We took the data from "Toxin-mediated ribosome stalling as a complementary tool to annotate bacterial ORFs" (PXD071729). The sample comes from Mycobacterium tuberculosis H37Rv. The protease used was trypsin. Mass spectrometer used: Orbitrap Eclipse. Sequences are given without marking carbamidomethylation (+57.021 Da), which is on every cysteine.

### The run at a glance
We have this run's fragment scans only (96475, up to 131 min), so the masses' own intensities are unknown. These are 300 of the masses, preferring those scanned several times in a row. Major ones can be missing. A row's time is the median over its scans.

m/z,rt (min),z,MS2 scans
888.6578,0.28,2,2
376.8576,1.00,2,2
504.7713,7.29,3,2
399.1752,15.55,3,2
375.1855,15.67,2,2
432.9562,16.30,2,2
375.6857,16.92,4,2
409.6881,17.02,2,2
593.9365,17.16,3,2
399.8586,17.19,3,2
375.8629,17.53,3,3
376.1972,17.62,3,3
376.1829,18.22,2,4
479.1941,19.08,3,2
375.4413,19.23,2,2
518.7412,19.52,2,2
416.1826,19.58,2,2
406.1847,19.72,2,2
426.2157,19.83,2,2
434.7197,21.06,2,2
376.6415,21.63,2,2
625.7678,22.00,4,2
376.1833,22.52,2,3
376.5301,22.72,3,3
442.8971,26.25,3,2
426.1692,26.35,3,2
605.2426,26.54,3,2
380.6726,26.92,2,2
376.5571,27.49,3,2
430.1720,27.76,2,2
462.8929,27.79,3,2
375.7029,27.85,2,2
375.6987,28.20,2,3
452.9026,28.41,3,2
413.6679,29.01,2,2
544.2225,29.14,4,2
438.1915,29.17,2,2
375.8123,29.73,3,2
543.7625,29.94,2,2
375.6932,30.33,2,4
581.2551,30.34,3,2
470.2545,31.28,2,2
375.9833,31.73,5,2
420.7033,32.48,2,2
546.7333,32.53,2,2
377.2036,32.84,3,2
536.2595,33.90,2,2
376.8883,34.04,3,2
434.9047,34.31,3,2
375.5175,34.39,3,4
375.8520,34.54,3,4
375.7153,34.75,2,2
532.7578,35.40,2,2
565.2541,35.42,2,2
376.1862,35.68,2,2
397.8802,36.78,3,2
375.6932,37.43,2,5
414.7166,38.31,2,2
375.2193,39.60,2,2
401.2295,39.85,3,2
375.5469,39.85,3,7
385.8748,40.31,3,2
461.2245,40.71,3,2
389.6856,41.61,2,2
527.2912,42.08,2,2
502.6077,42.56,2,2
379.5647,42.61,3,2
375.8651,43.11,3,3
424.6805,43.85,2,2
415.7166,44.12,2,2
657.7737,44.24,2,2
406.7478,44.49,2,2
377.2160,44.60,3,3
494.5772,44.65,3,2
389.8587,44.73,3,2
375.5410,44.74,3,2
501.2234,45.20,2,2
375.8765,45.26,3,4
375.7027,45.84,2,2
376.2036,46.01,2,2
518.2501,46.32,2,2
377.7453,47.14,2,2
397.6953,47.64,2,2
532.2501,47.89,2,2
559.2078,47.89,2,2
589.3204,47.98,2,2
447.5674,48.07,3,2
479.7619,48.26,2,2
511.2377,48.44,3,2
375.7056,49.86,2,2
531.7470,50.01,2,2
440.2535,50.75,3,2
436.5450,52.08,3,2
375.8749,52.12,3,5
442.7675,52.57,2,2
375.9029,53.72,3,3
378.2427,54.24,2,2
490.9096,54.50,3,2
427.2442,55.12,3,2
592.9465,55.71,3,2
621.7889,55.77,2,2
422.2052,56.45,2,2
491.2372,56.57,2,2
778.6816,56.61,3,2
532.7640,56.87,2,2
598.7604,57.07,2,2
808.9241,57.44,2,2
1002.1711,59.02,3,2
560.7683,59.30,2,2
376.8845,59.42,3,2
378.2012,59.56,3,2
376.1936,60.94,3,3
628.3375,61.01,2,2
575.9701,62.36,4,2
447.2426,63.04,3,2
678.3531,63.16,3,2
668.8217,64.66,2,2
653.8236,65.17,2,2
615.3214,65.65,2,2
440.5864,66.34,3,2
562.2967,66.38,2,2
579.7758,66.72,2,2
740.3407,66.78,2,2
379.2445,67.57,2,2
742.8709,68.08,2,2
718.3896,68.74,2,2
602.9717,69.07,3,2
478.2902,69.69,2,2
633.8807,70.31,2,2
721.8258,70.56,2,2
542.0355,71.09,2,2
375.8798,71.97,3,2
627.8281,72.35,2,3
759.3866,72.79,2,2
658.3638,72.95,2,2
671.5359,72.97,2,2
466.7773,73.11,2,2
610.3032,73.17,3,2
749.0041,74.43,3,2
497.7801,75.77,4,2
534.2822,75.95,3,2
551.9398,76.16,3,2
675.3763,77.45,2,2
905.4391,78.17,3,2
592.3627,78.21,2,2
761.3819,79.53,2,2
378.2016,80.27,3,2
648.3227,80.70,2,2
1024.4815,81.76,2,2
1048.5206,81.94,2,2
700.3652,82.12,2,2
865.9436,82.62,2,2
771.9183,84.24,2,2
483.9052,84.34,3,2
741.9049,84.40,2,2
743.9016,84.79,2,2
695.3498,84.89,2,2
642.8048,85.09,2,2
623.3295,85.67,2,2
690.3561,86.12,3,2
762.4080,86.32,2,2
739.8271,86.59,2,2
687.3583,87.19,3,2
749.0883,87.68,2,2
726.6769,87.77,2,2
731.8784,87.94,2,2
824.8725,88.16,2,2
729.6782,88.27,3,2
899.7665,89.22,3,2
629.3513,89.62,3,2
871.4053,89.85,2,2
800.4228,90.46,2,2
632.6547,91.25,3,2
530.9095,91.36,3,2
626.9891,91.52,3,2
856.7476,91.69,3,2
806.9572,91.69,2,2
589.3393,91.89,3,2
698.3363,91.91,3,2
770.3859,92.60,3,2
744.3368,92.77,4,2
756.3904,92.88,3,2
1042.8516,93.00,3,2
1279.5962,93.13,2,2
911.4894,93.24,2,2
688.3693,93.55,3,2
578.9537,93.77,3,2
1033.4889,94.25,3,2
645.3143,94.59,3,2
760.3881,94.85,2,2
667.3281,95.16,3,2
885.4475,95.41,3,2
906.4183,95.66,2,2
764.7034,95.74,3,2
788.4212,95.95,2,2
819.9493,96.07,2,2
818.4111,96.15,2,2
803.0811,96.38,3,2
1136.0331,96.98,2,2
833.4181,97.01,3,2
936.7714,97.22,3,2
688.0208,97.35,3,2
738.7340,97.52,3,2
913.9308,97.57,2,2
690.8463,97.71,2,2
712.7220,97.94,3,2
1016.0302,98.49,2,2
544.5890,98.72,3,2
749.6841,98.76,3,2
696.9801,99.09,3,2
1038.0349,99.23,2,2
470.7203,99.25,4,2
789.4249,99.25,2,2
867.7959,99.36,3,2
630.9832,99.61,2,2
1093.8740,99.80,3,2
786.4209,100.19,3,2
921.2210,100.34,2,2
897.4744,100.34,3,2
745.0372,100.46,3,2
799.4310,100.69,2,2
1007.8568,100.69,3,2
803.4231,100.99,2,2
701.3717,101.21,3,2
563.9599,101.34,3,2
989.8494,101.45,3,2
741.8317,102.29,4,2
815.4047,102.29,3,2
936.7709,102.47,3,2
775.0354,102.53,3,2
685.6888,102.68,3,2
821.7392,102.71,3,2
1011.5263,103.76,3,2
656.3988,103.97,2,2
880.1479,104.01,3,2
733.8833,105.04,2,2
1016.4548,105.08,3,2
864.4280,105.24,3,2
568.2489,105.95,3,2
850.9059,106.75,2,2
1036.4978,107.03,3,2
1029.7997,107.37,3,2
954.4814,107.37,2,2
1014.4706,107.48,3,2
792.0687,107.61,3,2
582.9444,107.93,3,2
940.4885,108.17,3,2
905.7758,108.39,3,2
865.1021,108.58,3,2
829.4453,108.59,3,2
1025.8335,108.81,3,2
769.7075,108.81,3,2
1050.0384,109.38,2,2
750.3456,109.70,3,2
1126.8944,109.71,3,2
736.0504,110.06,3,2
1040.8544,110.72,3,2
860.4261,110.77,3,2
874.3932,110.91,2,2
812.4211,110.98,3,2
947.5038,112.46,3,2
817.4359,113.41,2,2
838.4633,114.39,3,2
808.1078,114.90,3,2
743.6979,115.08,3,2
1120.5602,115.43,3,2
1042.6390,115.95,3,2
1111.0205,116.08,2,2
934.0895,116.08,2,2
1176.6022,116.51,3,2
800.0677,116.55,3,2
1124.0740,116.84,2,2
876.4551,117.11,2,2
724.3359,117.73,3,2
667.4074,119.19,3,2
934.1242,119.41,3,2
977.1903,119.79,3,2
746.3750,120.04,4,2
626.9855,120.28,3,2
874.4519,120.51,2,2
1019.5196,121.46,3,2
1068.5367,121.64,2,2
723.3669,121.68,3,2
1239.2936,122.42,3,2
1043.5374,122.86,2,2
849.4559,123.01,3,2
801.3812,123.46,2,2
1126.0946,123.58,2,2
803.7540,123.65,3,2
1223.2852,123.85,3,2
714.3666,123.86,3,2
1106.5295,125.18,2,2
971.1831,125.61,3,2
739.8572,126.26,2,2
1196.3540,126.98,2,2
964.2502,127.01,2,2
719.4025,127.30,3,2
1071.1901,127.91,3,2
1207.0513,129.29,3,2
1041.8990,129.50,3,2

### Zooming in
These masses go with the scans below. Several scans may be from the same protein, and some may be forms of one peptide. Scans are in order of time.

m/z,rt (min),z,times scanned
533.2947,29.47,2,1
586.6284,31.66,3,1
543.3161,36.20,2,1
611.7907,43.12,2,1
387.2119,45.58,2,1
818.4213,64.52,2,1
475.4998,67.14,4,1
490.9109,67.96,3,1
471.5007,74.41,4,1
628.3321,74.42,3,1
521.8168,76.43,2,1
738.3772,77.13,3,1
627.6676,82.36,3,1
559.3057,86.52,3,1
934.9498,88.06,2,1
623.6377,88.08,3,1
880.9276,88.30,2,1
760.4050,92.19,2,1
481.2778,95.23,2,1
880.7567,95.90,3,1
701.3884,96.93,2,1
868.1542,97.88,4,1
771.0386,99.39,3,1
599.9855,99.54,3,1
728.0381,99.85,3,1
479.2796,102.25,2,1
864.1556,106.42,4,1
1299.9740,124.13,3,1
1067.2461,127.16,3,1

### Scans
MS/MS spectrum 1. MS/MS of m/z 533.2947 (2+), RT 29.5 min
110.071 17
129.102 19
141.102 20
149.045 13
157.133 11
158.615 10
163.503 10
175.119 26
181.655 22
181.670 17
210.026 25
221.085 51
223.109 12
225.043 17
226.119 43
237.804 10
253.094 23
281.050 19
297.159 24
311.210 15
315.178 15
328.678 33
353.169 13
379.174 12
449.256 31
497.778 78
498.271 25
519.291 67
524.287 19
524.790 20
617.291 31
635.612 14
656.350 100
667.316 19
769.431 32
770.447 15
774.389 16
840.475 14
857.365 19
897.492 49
Putative peptide: APGAIHGTSVR, probability 0.99
Protein: Uncharacterized protein (Rv1778c, O33181)
Peaks accounted for: 175.119 y1; 519.291 y5; 656.350 y6; 328.678 y6^2+; 769.431 y7; 840.475 y8; 897.492 y9; 449.256 y9^2+; 497.778 y10^2+; 226.119 b3; 297.159 b4; 774.389 b9-H2O; 141.102 a2; 524.287 precursor-H2O^2+; 524.790 precursor-NH3^2+; 110.071 immonium H

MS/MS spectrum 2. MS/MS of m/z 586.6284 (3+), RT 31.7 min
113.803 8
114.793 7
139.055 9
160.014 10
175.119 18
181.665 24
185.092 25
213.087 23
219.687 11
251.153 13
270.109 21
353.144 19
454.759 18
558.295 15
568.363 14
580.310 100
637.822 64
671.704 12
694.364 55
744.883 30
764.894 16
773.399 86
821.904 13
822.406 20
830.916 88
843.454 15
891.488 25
Putative peptide: PDGTIDGGHPQRPASPR, probability 0.99
Protein: Probable exodeoxyribonuclease III protein XthA (Exonuclease III) (EXO III) (AP endonuclease VI) (xthA, P96273)
Peaks accounted for: 175.119 y1; 454.759 y8^2+; 580.310 y11^2+; 637.822 y12^2+; 694.364 y13^2+; 744.883 y14^2+; 773.399 y15^2+; 830.916 y16^2+; 213.087 b2; 270.109 b3; 891.488 y8-NH3; 764.894 y15-NH3^2+; 821.904 y16-H2O^2+; 822.406 y16-NH3^2+; 353.144 b4-H2O; 185.092 a2

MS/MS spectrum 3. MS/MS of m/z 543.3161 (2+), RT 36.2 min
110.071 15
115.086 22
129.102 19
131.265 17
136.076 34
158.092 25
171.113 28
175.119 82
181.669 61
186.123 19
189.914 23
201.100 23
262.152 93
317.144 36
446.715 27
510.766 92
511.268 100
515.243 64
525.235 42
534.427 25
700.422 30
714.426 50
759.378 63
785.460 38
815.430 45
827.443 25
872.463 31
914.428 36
Putative peptide: no confident match

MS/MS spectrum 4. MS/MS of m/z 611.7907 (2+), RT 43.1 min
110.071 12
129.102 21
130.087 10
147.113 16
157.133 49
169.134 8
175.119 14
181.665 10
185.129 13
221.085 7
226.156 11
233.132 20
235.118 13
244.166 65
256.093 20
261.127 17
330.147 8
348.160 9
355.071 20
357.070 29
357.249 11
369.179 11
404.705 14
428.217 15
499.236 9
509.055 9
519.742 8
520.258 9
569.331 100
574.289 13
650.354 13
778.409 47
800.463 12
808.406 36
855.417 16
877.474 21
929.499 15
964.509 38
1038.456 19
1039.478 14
Putative peptide: ALDDPHYTYK, probability 0.90
Protein: Probable exodeoxyribonuclease III protein XthA (Exonuclease III) (EXO III) (AP endonuclease VI) (xthA, P96273)
Peaks accounted for: 147.113 y1; 574.289 y4; 808.406 y6; 404.705 y6^2+; 1038.456 y8; 185.129 b2; 129.102 y1-H2O; 130.087 y1-NH3; 157.133 a2; 110.071 immonium H

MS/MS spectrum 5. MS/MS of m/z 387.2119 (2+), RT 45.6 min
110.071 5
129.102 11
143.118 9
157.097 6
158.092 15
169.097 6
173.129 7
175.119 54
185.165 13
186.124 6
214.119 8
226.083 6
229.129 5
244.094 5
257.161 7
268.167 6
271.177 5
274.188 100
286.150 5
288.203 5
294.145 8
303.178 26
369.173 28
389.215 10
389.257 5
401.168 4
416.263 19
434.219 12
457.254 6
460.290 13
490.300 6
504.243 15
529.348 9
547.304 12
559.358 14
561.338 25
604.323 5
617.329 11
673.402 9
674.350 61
Putative peptide: VGLDDVR, probability 0.95
Protein: Probable exodeoxyribonuclease III protein XthA (Exonuclease III) (EXO III) (AP endonuclease VI) (xthA, P96273)
Peaks accounted for: 175.119 y1; 274.188 y2; 389.215 y3; 504.243 y4; 617.329 y5; 674.350 y6; 157.097 b2; 158.092 y1-NH3; 257.161 y2-NH3; 129.102 a2; 401.168 int. GLDD

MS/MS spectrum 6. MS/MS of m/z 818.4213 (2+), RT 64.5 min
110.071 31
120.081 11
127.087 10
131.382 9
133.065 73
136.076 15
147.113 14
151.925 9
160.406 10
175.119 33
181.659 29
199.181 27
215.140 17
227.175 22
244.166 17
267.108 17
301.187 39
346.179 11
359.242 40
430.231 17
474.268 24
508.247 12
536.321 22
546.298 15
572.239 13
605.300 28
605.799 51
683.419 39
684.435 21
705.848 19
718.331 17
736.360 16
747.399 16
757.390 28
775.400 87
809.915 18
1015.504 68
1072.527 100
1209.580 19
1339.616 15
Putative peptide: ILAEHGPLSEDDIAR, probability 0.99
Protein: Uncharacterized protein (Rv0613c, I6Y897)
Peaks accounted for: 175.119 y1; 359.242 y3; 474.268 y4; 718.331 y6; 1015.504 y9; 508.247 y9^2+; 1072.527 y10; 1209.580 y11; 605.300 y11^2+; 227.175 b2; 546.298 b5-H2O; 199.181 a2; 809.915 precursor-NH3^2+; 267.108 int. EH; 110.071 immonium H

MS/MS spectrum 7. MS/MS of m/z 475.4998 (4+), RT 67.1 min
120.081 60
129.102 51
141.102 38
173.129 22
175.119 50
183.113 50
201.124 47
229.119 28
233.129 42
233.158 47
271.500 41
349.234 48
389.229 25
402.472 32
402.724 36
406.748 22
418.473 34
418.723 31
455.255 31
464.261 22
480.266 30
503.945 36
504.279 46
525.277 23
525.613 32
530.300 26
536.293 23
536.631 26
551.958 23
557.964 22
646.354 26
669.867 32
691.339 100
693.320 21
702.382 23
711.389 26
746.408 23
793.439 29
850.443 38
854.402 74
Putative peptide: LDPAM[+15.9949]TVLDDDRRPLR, probability 0.90
Protein: Uncharacterized protein (Rv0613c, I6Y897)
Peaks accounted for: 175.119 y1; 349.234 y5^2+; 233.158 y5^3+; 406.748 y6^2+; 271.500 y6^3+; 464.261 y7^2+; 525.277 y13^3+; 418.473 y14^4+; 229.119 b2; 455.255 y7-H2O^2+; 669.867 y11-NH3^2+; 201.124 a2; 418.723 y14^4+ iso1; 525.613 y13^3+ iso1

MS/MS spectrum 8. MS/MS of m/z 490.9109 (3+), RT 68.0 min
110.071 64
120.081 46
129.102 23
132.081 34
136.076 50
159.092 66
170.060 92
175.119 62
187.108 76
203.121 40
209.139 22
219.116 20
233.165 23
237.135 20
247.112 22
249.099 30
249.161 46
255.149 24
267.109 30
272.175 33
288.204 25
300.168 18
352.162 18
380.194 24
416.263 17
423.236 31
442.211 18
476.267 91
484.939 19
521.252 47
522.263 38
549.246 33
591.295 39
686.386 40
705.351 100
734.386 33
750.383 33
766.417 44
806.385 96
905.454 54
Putative peptide: WIEHVTNDGMLR, probability 0.99
Protein: Uncharacterized protein (Rv0613c, I6Y897)
Peaks accounted for: 175.119 y1; 288.204 y2; 476.267 y4; 591.295 y5; 806.385 y7; 905.454 y8; 272.175 a2; 380.194 int. IEH; 110.071 immonium H; 159.092 immonium W

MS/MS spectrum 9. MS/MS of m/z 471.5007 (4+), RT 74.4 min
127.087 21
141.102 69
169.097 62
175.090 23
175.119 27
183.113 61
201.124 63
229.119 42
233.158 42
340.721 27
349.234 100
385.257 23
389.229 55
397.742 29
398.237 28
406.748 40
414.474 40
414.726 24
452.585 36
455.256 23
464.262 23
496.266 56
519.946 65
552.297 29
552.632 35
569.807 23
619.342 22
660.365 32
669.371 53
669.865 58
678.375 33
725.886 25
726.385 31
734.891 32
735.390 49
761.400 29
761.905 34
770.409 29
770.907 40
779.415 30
Against scan 7, the neutral mass is about 16.00 Da lighter. Recurring here: that scan's b2, y1, y5^2+, y5^3+, y6^2+ and y7^2+. Moved by the same mass, divided by the ion's charge: that scan's y13^3+ to 519.946, y14^4+ to 414.474.
Putative peptide: LDPAMTVLDDDRRPLR, probability 0.99
Protein: Uncharacterized protein (Rv0613c, I6Y897)
Peaks accounted for: 175.119 y1; 385.257 y3; 349.234 y5^2+; 233.158 y5^3+; 406.748 y6^2+; 464.262 y7^2+; 678.375 y11^2+; 452.585 y11^3+; 496.266 y12^3+; 779.415 y13^2+; 519.946 y13^3+; 552.297 y14^3+; 414.474 y14^4+; 229.119 b2; 340.721 y5-NH3^2+; 397.742 y6-H2O^2+; 398.237 y6-NH3^2+; 455.256 y7-H2O^2+; 569.807 y9-NH3^2+; 619.342 y10-NH3^2+; 669.371 y11-H2O^2+; 669.865 y11-NH3^2+; 734.891 y12-H2O^2+; 735.390 y12-NH3^2+; 770.409 y13-H2O^2+; 770.907 y13-NH3^2+; 201.124 a2; 141.102 int. PA-CO; 169.097 int. PA; 414.726 y14^4+ iso1; 552.632 y14^3+ iso1

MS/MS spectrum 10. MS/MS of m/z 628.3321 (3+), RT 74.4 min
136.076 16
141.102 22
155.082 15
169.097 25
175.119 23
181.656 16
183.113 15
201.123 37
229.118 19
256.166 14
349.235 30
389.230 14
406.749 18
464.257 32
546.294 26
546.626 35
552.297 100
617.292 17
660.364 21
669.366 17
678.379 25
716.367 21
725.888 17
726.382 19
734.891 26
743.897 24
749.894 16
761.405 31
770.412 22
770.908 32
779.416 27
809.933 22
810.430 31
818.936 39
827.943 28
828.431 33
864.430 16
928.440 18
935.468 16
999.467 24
The same neutral mass as scan 9, at another charge and at about the same time. The peaks in common include that scan's b2, y1, y5^2+, y6^2+, y7^2+, y11^2+, y13^2+ and y14^3+.
Putative peptide: LDPAMTVLDDDRRPLR, probability 0.99
Protein: Uncharacterized protein (Rv0613c, I6Y897)
Peaks accounted for: 175.119 y1; 349.235 y5^2+; 406.749 y6^2+; 464.257 y7^2+; 678.379 y11^2+; 743.897 y12^2+; 779.416 y13^2+; 827.943 y14^2+; 552.297 y14^3+; 229.118 b2; 669.366 y11-H2O^2+; 734.891 y12-H2O^2+; 770.412 y13-H2O^2+; 770.908 y13-NH3^2+; 818.936 y14-H2O^2+; 201.123 a2

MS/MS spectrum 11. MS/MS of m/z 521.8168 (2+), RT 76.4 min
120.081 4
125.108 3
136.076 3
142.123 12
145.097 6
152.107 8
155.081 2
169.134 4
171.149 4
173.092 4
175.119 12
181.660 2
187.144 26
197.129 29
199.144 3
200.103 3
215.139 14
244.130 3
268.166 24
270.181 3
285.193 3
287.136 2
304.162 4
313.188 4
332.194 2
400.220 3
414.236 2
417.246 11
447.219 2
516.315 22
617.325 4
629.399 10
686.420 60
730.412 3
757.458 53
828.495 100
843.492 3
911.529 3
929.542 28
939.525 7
Putative peptide: LTAAGLVLER, probability 0.99
Protein: Uncharacterized protein (Rv0613c, I6Y897)
Peaks accounted for: 175.119 y1; 304.162 y2; 417.246 y3; 516.315 y4; 629.399 y5; 686.420 y6; 757.458 y7; 828.495 y8; 929.542 y9; 215.139 b2; 414.236 b5; 287.136 y2-NH3; 400.220 y3-NH3; 911.529 y9-H2O; 197.129 b2-H2O; 268.166 b3-H2O; 187.144 a2; 145.097 int. TA-CO; 155.081 int. TA-H2O; 173.092 int. TA; 200.103 int. AAG; 244.130 int. TAA; 270.181 int. GLV; 313.188 int. AAGL

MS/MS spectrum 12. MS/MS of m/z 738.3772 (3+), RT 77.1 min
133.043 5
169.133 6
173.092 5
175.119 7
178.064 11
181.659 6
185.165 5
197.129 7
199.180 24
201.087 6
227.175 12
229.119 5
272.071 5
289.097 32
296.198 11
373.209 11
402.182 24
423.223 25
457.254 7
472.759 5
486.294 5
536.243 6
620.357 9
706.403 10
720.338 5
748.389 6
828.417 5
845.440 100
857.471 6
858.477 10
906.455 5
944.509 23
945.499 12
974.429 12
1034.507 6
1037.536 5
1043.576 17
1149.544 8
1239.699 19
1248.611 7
Putative peptide: CQLLTADGDPVVVPGPHGPQR, probability 0.90
Protein: Uncharacterized protein (Rv1778c, O33181)
Peaks accounted for: 175.119 y1; 457.254 y4; 748.389 y7; 845.440 y8; 423.223 y8^2+; 944.509 y9; 472.759 y9^2+; 1043.576 y10; 1239.699 y12; 620.357 y12^2+; 289.097 b2; 402.182 b3; 974.429 b9; 828.417 y8-NH3; 272.071 b2-NH3; 133.043 a1; 169.133 int. PV-CO; 173.092 int. TA; 197.129 int. PV; 296.198 int. PVV
Probably co-isolated: LIVDGAEYQLPEK, charge 2, m/z 737.89; its peaks: 227.175 b2; 373.209 y3; 486.294 y4; 906.455 y7; 1149.544 y10; 1248.611 y11

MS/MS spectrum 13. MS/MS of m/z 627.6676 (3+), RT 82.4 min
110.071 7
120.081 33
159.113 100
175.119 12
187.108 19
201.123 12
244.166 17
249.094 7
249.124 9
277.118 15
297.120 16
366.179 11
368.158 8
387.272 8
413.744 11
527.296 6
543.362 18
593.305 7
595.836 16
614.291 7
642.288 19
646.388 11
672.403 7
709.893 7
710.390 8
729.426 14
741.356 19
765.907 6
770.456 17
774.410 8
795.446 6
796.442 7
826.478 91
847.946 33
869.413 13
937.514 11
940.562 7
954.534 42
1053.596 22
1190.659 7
Putative peptide: SVFEVEHVQPGEGVIVR, probability 0.99
Protein: Uncharacterized protein (Rv0613c, I6Y897)
Peaks accounted for: 175.119 y1; 387.272 y3; 543.362 y5; 672.403 y6; 729.426 y7; 826.478 y8; 413.744 y8^2+; 954.534 y9; 1053.596 y10; 1190.659 y11; 595.836 y11^2+; 709.893 y13^2+; 774.410 y14^2+; 847.946 y15^2+; 187.108 b2; 937.514 y9-NH3; 765.907 y14-NH3^2+; 159.113 a2; 249.124 int. FE-CO; 277.118 int. FE; 366.179 int. VEH; 110.071 immonium H; 120.081 immonium F; 710.390 y13^2+ iso1

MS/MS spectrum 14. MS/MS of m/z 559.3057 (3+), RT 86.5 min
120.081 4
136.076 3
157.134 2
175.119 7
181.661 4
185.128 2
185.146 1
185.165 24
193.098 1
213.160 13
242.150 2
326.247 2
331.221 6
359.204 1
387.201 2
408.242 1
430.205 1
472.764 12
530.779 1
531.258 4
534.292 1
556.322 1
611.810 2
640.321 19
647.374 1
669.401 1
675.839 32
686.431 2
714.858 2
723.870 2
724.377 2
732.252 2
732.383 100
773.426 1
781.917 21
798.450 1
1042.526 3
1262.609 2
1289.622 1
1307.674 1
Putative peptide: IVLAGYDEELLERR, probability 0.99
Protein: Uncharacterized protein (Rv0613c, I6Y897)
Peaks accounted for: 175.119 y1; 331.221 y2; 686.431 y5; 408.242 y6^2+; 472.764 y7^2+; 611.810 y9^2+; 640.321 y10^2+; 675.839 y11^2+; 781.917 y13^2+; 213.160 b2; 326.247 b3; 556.322 y4-NH3; 669.401 y5-NH3; 798.450 y6-NH3; 1042.526 y8-NH3; 1262.609 y10-NH3; 723.870 y12-NH3^2+; 185.165 a2; 157.134 int. LA-CO; 185.128 int. LA; 242.150 int. LAG; 136.076 immonium Y; 724.377 y12-NH3^2+ iso1

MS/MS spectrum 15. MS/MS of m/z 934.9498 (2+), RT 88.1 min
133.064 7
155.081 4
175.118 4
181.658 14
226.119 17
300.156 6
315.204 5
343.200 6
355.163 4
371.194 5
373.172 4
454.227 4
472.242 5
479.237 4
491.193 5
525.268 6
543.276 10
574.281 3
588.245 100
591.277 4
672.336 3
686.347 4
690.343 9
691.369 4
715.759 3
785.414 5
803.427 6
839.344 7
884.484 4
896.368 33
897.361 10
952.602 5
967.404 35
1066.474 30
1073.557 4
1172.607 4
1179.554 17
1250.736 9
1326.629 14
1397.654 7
Putative peptide: ATAVEAFIVAGGGHPPASCG, probability 0.99
Protein: Uncharacterized protein (Rv1778c, O33181)
Peaks accounted for: 491.193 y5; 588.245 y6; 839.344 y9; 896.368 y10; 967.404 y11; 1066.474 y12; 1179.554 y13; 1326.629 y14; 1397.654 y15; 343.200 b4; 472.242 b5; 543.276 b6; 690.343 b7; 803.427 b8; 155.081 b2-H2O; 226.119 b3-H2O; 454.227 b5-H2O; 525.268 b6-H2O; 672.336 b7-H2O; 785.414 b8-H2O; 884.484 b9-H2O; 315.204 a4; 300.156 int. AVE; 371.194 int. AVEA

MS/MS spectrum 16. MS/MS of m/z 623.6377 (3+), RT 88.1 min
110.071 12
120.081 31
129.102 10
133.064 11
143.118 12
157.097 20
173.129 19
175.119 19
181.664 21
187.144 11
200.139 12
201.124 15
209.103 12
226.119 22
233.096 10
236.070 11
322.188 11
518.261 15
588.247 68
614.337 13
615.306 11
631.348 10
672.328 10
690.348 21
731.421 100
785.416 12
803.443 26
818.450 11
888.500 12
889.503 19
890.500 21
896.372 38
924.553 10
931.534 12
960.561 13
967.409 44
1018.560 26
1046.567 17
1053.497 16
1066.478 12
Same neutral mass as scan 15, at another charge and at about the same time. Shared peaks include that scan's b7, y6, y10, y11 and y12.
Putative peptide: ATAVEAFIVAGGGHPPASCG, probability 0.90
Protein: Uncharacterized protein (Rv1778c, O33181)
Peaks accounted for: 236.070 y2; 588.247 y6; 896.372 y10; 967.409 y11; 1066.478 y12; 690.348 b7; 226.119 b3-H2O; 785.416 b8-H2O; 110.071 immonium H; 120.081 immonium F

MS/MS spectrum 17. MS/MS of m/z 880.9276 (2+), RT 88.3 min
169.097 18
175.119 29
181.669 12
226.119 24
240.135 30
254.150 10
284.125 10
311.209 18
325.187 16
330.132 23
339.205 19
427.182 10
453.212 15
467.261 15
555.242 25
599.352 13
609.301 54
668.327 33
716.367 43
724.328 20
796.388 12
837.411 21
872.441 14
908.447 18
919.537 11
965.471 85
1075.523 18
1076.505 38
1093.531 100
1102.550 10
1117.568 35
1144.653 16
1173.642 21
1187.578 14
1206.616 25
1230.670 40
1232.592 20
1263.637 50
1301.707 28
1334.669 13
Putative peptide: VDDPAGIQGALDGVYDR, probability 0.99
Protein: Uncharacterized protein (Rv0613c, I6Y897)
Peaks accounted for: 175.119 y1; 453.212 y3; 609.301 y5; 724.328 y6; 837.411 y7; 908.447 y8; 965.471 y9; 1093.531 y10; 1206.616 y11; 1263.637 y12; 1334.669 y13; 716.367 y14^2+; 330.132 b3; 427.182 b4; 555.242 b6; 668.327 b7; 796.388 b8; 1075.523 y10-H2O; 1076.505 y10-NH3; 169.097 int. PA; 226.119 int. PAG; 284.125 int. DPA; 339.205 int. PAGI; 467.261 int. PAGIQ

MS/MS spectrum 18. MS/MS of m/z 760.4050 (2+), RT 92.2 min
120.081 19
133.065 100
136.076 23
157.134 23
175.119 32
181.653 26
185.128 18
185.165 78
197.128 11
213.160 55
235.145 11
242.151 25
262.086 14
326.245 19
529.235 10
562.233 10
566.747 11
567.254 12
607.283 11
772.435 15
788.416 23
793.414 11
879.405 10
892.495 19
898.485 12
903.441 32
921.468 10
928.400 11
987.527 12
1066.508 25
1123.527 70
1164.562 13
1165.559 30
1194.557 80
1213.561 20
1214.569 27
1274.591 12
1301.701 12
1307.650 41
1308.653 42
Against scan 14, this peptide measures about 156.10 Da lighter. Recurring here: that scan's b2, b3 and y1.
Putative peptide: IVLAGYDEELLER, probability 0.99
Protein: Uncharacterized protein (Rv0613c, I6Y897)
Peaks accounted for: 175.119 y1; 788.416 y6; 903.441 y7; 1066.508 y8; 1123.527 y9; 1194.557 y10; 1307.650 y11; 213.160 b2; 326.245 b3; 185.165 a2; 157.134 int. LA-CO; 185.128 int. LA; 242.151 int. LAG; 136.076 immonium Y; 1308.653 y11 iso1

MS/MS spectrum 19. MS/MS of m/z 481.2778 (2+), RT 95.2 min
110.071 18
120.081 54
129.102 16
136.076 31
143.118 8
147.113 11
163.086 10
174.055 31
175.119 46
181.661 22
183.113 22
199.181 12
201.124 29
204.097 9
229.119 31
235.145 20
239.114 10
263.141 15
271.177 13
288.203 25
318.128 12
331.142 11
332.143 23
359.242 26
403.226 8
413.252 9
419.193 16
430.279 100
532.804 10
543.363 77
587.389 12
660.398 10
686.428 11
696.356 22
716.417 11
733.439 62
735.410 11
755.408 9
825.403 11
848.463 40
Putative peptide: LDW[+3.9949]LAALR, probability 0.90
Protein: Probable exodeoxyribonuclease III protein XthA (Exonuclease III) (EXO III) (AP endonuclease VI) (xthA, P96273)
Peaks accounted for: 175.119 y1; 288.203 y2; 359.242 y3; 430.279 y4; 543.363 y5; 733.439 y6; 848.463 y7; 229.119 b2; 419.193 b3; 271.177 y2-NH3; 413.252 y4-NH3; 716.417 y6-NH3; 201.124 a2

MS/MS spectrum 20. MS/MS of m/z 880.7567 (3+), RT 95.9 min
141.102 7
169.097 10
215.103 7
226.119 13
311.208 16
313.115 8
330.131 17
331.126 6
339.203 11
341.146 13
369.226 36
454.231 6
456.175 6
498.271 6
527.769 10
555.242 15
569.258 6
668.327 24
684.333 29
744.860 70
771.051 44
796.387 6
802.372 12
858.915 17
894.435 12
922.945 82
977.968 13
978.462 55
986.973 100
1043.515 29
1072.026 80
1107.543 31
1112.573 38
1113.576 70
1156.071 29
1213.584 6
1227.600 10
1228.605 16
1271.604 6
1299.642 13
Compared with scan 17, the neutral mass is about 879.41 Da heavier. Shared peaks include that scan's b3, b6, b7 and b8. Moved by the same mass, divided by the ion's charge: scan 17's y14^2+ to 1156.071 (y22^2+ here).
Putative peptide: VDDPAGIQGALDGVYDRVDGEEPPR, probability 0.99
Protein: Uncharacterized protein (Rv0613c, I6Y897)
Peaks accounted for: 369.226 y3; 498.271 y4; 684.333 y6; 527.769 y9^2+; 744.860 y13^2+; 802.372 y14^2+; 858.915 y15^2+; 894.435 y16^2+; 922.945 y17^2+; 986.973 y18^2+; 1043.515 y19^2+; 1072.026 y20^2+; 1107.543 y21^2+; 1156.071 y22^2+; 771.051 y22^3+; 1213.584 y23^2+; 215.103 b2; 330.131 b3; 555.242 b6; 668.327 b7; 796.387 b8; 977.968 y18-H2O^2+; 978.462 y18-NH3^2+; 141.102 int. PA-CO; 169.097 int. PA; 226.119 int. PAG; 339.203 int. PAGI; 341.146 int. DPAG

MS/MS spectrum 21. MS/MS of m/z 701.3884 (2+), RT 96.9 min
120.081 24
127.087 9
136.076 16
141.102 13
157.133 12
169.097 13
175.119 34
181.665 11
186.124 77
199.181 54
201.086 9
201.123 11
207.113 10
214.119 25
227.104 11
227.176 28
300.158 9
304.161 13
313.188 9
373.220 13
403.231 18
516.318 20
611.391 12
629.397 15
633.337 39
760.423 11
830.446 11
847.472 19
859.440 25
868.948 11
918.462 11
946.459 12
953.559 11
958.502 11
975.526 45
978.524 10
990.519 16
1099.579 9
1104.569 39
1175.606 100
Putative peptide: LLAEQW[+31.9898]LLVER, probability 0.90
Protein: Uncharacterized protein (Rv0613c, I6Y897)
Peaks accounted for: 175.119 y1; 304.161 y2; 403.231 y3; 516.318 y4; 629.397 y5; 847.472 y6; 975.526 y7; 1104.569 y8; 1175.606 y9; 227.176 b2; 611.391 y5-H2O; 830.446 y6-NH3; 958.502 y7-NH3; 199.181 a2; 201.086 int. AE

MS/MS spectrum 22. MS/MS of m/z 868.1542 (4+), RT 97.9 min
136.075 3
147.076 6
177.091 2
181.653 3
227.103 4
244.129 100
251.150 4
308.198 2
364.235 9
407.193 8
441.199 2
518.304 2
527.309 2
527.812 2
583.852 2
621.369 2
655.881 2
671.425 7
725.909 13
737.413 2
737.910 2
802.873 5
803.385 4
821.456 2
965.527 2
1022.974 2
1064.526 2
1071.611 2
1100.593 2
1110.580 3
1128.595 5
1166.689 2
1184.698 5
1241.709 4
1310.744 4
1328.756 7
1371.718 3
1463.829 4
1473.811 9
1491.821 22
Putative peptide: LGADEAVHDM[+15.9949]LGVTPDLDPITTLCEHEEYGR, probability 0.60
Protein: Uncharacterized protein (Rv0613c, I6Y897), if the peptide is right
Peaks accounted for: 802.873 y13^2+; 1022.974 y17^2+; 136.075 immonium Y

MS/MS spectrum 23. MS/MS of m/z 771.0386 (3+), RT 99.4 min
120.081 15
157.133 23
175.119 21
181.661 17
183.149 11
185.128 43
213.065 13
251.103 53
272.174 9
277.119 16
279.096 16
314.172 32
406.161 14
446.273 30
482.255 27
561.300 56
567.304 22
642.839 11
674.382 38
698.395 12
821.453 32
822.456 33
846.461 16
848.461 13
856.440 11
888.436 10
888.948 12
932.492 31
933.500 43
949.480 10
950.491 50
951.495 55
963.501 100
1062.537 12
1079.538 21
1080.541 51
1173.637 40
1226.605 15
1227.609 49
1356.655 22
Putative peptide: DYETSWLDQPIPALDGHTPR, probability 0.90
Protein: Uncharacterized protein (Rv0613c, I6Y897)
Peaks accounted for: 175.119 y1; 272.174 y2; 567.304 y5; 963.501 y9; 482.255 y9^2+; 1173.637 y11; 279.096 b2; 642.839 y12-NH3^2+; 251.103 a2

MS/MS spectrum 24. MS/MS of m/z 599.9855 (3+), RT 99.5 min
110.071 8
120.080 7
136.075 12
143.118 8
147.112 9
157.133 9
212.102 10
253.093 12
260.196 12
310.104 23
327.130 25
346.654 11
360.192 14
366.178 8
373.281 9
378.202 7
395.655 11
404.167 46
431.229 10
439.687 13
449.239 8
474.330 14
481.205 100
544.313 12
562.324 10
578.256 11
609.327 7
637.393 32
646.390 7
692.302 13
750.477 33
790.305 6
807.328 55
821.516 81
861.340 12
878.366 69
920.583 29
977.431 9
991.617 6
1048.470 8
Putative peptide: HDLDPNDAVALYTLIK, probability 0.99
Protein: Uncharacterized protein (Rv0613c, I6Y897)
Peaks accounted for: 147.112 y1; 260.196 y2; 373.281 y3; 474.330 y4; 637.393 y5; 750.477 y6; 821.516 y7; 920.583 y8; 991.617 y9; 253.093 b2; 366.178 b3; 481.205 b4; 578.256 b5; 692.302 b6; 346.654 b6^2+; 807.328 b7; 404.167 b7^2+; 878.366 b8; 439.687 b8^2+; 977.431 b9; 1048.470 b10; 790.305 b7-NH3; 395.655 b7-NH3^2+; 861.340 b8-NH3; 212.102 int. PN; 327.130 int. DPN; 360.192 int. LYT-H2O; 378.202 int. LYT; 449.239 int. ALYT; 110.071 immonium H; 136.075 immonium Y

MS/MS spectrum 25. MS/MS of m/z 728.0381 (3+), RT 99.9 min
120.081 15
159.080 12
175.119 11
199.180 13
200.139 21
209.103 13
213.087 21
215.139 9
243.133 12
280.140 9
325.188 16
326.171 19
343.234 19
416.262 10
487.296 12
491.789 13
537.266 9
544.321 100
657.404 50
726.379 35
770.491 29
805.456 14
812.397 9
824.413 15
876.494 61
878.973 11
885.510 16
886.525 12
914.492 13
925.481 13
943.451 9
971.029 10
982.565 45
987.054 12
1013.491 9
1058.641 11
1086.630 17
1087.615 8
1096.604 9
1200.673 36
Putative peptide: LHETMSLLLEATDPDELPR as its M+2 isotope, probability 0.80
Protein: Uncharacterized protein (Rv0613c, I6Y897), if the peptide is right
Peaks accounted for: 175.119 y1; 726.379 y6; 1013.491 y9; 812.397 b7; 925.481 b8

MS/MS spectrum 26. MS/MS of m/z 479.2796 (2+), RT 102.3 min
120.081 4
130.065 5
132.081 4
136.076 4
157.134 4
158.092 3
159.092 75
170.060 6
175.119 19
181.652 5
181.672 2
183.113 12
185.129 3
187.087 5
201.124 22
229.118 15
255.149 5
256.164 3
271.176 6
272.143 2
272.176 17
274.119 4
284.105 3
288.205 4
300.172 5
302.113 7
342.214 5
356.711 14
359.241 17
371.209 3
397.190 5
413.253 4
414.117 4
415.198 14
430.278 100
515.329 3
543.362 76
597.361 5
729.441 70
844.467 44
Against scan 19, the neutral mass is about 4.00 Da lighter. Recurring here: that scan's b2, y1, y2, y3, y4 and y5. Shifted by that mass: scan 19's b3 to 415.198, y6 to 729.441, y7 to 844.467.
Putative peptide: LDWLAALR, probability 0.99
Protein: Probable exodeoxyribonuclease III protein XthA (Exonuclease III) (EXO III) (AP endonuclease VI) (xthA, P96273)
Peaks accounted for: 175.119 y1; 288.205 y2; 359.241 y3; 430.278 y4; 543.362 y5; 729.441 y6; 844.467 y7; 229.118 b2; 415.198 b3; 158.092 y1-NH3; 271.176 y2-NH3; 342.214 y3-NH3; 413.253 y4-NH3; 356.711 y6-NH3^2+; 397.190 b3-H2O; 201.124 a2; 157.134 int. LA-CO; 185.129 int. LA; 256.164 int. LAA; 272.176 int. WL-CO; 274.119 int. DW-CO; 300.172 int. WL; 302.113 int. DW; 371.209 int. WLA; 159.092 immonium W

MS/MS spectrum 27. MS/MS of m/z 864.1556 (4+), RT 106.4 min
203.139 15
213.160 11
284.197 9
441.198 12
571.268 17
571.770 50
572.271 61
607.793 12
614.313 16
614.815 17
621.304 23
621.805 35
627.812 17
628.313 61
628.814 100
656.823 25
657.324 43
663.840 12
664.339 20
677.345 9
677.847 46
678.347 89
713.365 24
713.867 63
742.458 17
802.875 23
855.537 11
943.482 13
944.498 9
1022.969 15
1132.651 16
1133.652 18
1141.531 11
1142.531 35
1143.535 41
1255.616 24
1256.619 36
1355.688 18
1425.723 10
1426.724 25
Putative peptide: LGADEAVHDMLGVTPDLDPITTLCEHEEYGR, probability 0.60
Protein: Uncharacterized protein (Rv0613c, I6Y897), if the peptide is right
Peaks accounted for: 802.875 y13^2+; 1022.969 y17^2+; 1142.531 y20-H2O^2+

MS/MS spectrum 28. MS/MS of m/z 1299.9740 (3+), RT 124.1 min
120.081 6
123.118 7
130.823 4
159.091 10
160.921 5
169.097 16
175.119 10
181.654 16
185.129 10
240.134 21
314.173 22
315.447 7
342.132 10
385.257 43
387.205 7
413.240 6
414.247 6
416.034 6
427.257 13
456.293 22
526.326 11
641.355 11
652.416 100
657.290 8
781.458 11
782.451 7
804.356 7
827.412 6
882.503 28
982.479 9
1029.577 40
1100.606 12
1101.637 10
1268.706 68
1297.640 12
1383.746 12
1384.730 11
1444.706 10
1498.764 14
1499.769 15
Putative peptide: LAELVDPDEPAFFPAAVWTACVDDPAAFTEPVAPLR, probability 0.99
Protein: Uncharacterized protein (Rv0613c, I6Y897)
Peaks accounted for: 175.119 y1; 385.257 y3; 456.293 y4; 652.416 y6; 781.458 y7; 882.503 y8; 1029.577 y9; 1100.606 y10; 1268.706 y12; 1383.746 y13; 1498.764 y14; 185.129 b2; 314.173 b3; 427.257 b4; 526.326 b5; 641.355 b6; 982.479 b9; 1297.640 b12; 1444.706 b13; 169.097 int. PA; 240.134 int. PAA; 342.132 int. PDE; 387.205 int. VWT; 413.240 int. AELV; 657.290 int. PDEPAF; 120.081 immonium F; 159.091 immonium W; 1499.769 y14 iso1

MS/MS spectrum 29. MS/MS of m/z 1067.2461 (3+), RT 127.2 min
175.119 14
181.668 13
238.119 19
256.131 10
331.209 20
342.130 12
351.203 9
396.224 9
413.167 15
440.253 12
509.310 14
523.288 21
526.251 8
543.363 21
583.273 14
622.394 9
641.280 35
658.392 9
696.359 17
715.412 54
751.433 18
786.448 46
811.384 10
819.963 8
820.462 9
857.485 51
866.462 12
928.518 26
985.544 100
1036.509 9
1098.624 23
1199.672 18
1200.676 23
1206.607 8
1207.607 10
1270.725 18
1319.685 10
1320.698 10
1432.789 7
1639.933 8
Putative peptide: GIPDEAIDPGGALLLEPGTLATLGAAAGDLVGVR, probability 0.99
Protein: Uncharacterized protein (Rv0613c, I6Y897)
Peaks accounted for: 175.119 y1; 331.209 y3; 543.363 y5; 658.392 y6; 715.412 y7; 786.448 y8; 857.485 y9; 928.518 y10; 985.544 y11; 1098.624 y12; 1199.672 y13; 1270.725 y14; 819.963 y18^2+; 583.273 b6; 696.359 b7; 811.384 b8; 1206.607 b13; 1319.685 b14; 1432.789 b15; 238.119 int. PGT-H2O; 256.131 int. PGT; 342.130 int. PDE; 396.224 int. PGGAL; 413.167 int. PDEA; 440.253 int. PGTLA; 509.310 int. PGGALL; 526.251 int. PDEAI; 641.280 int. PDEAID; 820.462 y18^2+ iso1; 1200.676 y13 iso1; 1207.607 b13 iso1; 1320.698 b14 iso1

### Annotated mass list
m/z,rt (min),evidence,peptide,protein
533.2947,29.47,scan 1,APGAIHGTSVR,Uncharacterized protein (O33181)
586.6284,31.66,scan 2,PDGTIDGGHPQRPASPR,xthA
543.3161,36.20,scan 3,unassigned,-
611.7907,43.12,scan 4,ALDDPHYTYK,xthA
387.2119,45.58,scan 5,VGLDDVR,xthA
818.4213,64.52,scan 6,ILAEHGPLSEDDIAR,Uncharacterized protein (I6Y897)
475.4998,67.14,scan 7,LDPAM[+15.9949]TVLDDDRRPLR,Uncharacterized protein (I6Y897)
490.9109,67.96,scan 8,WIEHVTNDGMLR,Uncharacterized protein (I6Y897)
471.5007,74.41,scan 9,LDPAMTVLDDDRRPLR,Uncharacterized protein (I6Y897)
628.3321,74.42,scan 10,LDPAMTVLDDDRRPLR,Uncharacterized protein (I6Y897)
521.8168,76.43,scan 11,LTAAGLVLER,Uncharacterized protein (I6Y897)
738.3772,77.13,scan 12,CQLLTADGDPVVVPGPHGPQR,Uncharacterized protein (O33181)
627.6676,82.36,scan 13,SVFEVEHVQPGEGVIVR,Uncharacterized protein (I6Y897)
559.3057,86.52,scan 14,IVLAGYDEELLERR,Uncharacterized protein (I6Y897)
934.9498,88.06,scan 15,ATAVEAFIVAGGGHPPASCG,Uncharacterized protein (O33181)
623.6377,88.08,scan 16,ATAVEAFIVAGGGHPPASCG,Uncharacterized protein (O33181)
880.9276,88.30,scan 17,VDDPAGIQGALDGVYDR,Uncharacterized protein (I6Y897)
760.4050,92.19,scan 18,IVLAGYDEELLER,Uncharacterized protein (I6Y897)
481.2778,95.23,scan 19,LDW[+3.9949]LAALR,xthA
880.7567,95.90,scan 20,VDDPAGIQGALDGVYDRVDGEEPPR,Uncharacterized protein (I6Y897)
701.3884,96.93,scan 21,LLAEQW[+31.9898]LLVER,Uncharacterized protein (I6Y897)
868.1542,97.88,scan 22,LGADEAVHDM[+15.9949]LGVTPDLDPITTLCEHEEYGR (uncertain),"Uncharacterized protein (I6Y897), if the peptide is right"
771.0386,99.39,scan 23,DYETSWLDQPIPALDGHTPR,Uncharacterized protein (I6Y897)
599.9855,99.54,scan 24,HDLDPNDAVALYTLIK,Uncharacterized protein (I6Y897)
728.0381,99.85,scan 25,LHETMSLLLEATDPDELPR as its M+2 isotope (uncertain),"Uncharacterized protein (I6Y897), if the peptide is right"
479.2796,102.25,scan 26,LDWLAALR,xthA
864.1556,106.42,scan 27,LGADEAVHDMLGVTPDLDPITTLCEHEEYGR (uncertain),"Uncharacterized protein (I6Y897), if the peptide is right"
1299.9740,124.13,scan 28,LAELVDPDEPAFFPAAVWTACVDDPAAFTEPVAPLR,Uncharacterized protein (I6Y897)
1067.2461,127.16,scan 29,GIPDEAIDPGGALLLEPGTLATLGAAAGDLVGVR,Uncharacterized protein (I6Y897)

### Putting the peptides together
- Scans 1, 12, 15 and 16: 3 peptides of Uncharacterized protein (Rv1778c, O33181). These scans cover residues 58-78, 90-100 and 130-149 of its 149 residues.
- Scans 2, 4, 5, 19 and 26: 4 peptides of Probable exodeoxyribonuclease III protein XthA (Exonuclease III) (EXO III) (AP endonuclease VI) (xthA, P96273). These scans cover residues 2-18, 94-100 and 143-160 of its 291 residues.
- Scans 6, 7, 8, 9, 10, 11, 13, 14, 17, 18, 20, 21, 23, 24, 28 and 29: 14 peptides of Uncharacterized protein (Rv0613c, I6Y897). These scans cover residues 14-28, 116-173, 187-222, 260-275, 553-580, 676-712, 744-759 and 796-815 of its 855 residues. Scans 22, 25 and 27 may belong here too.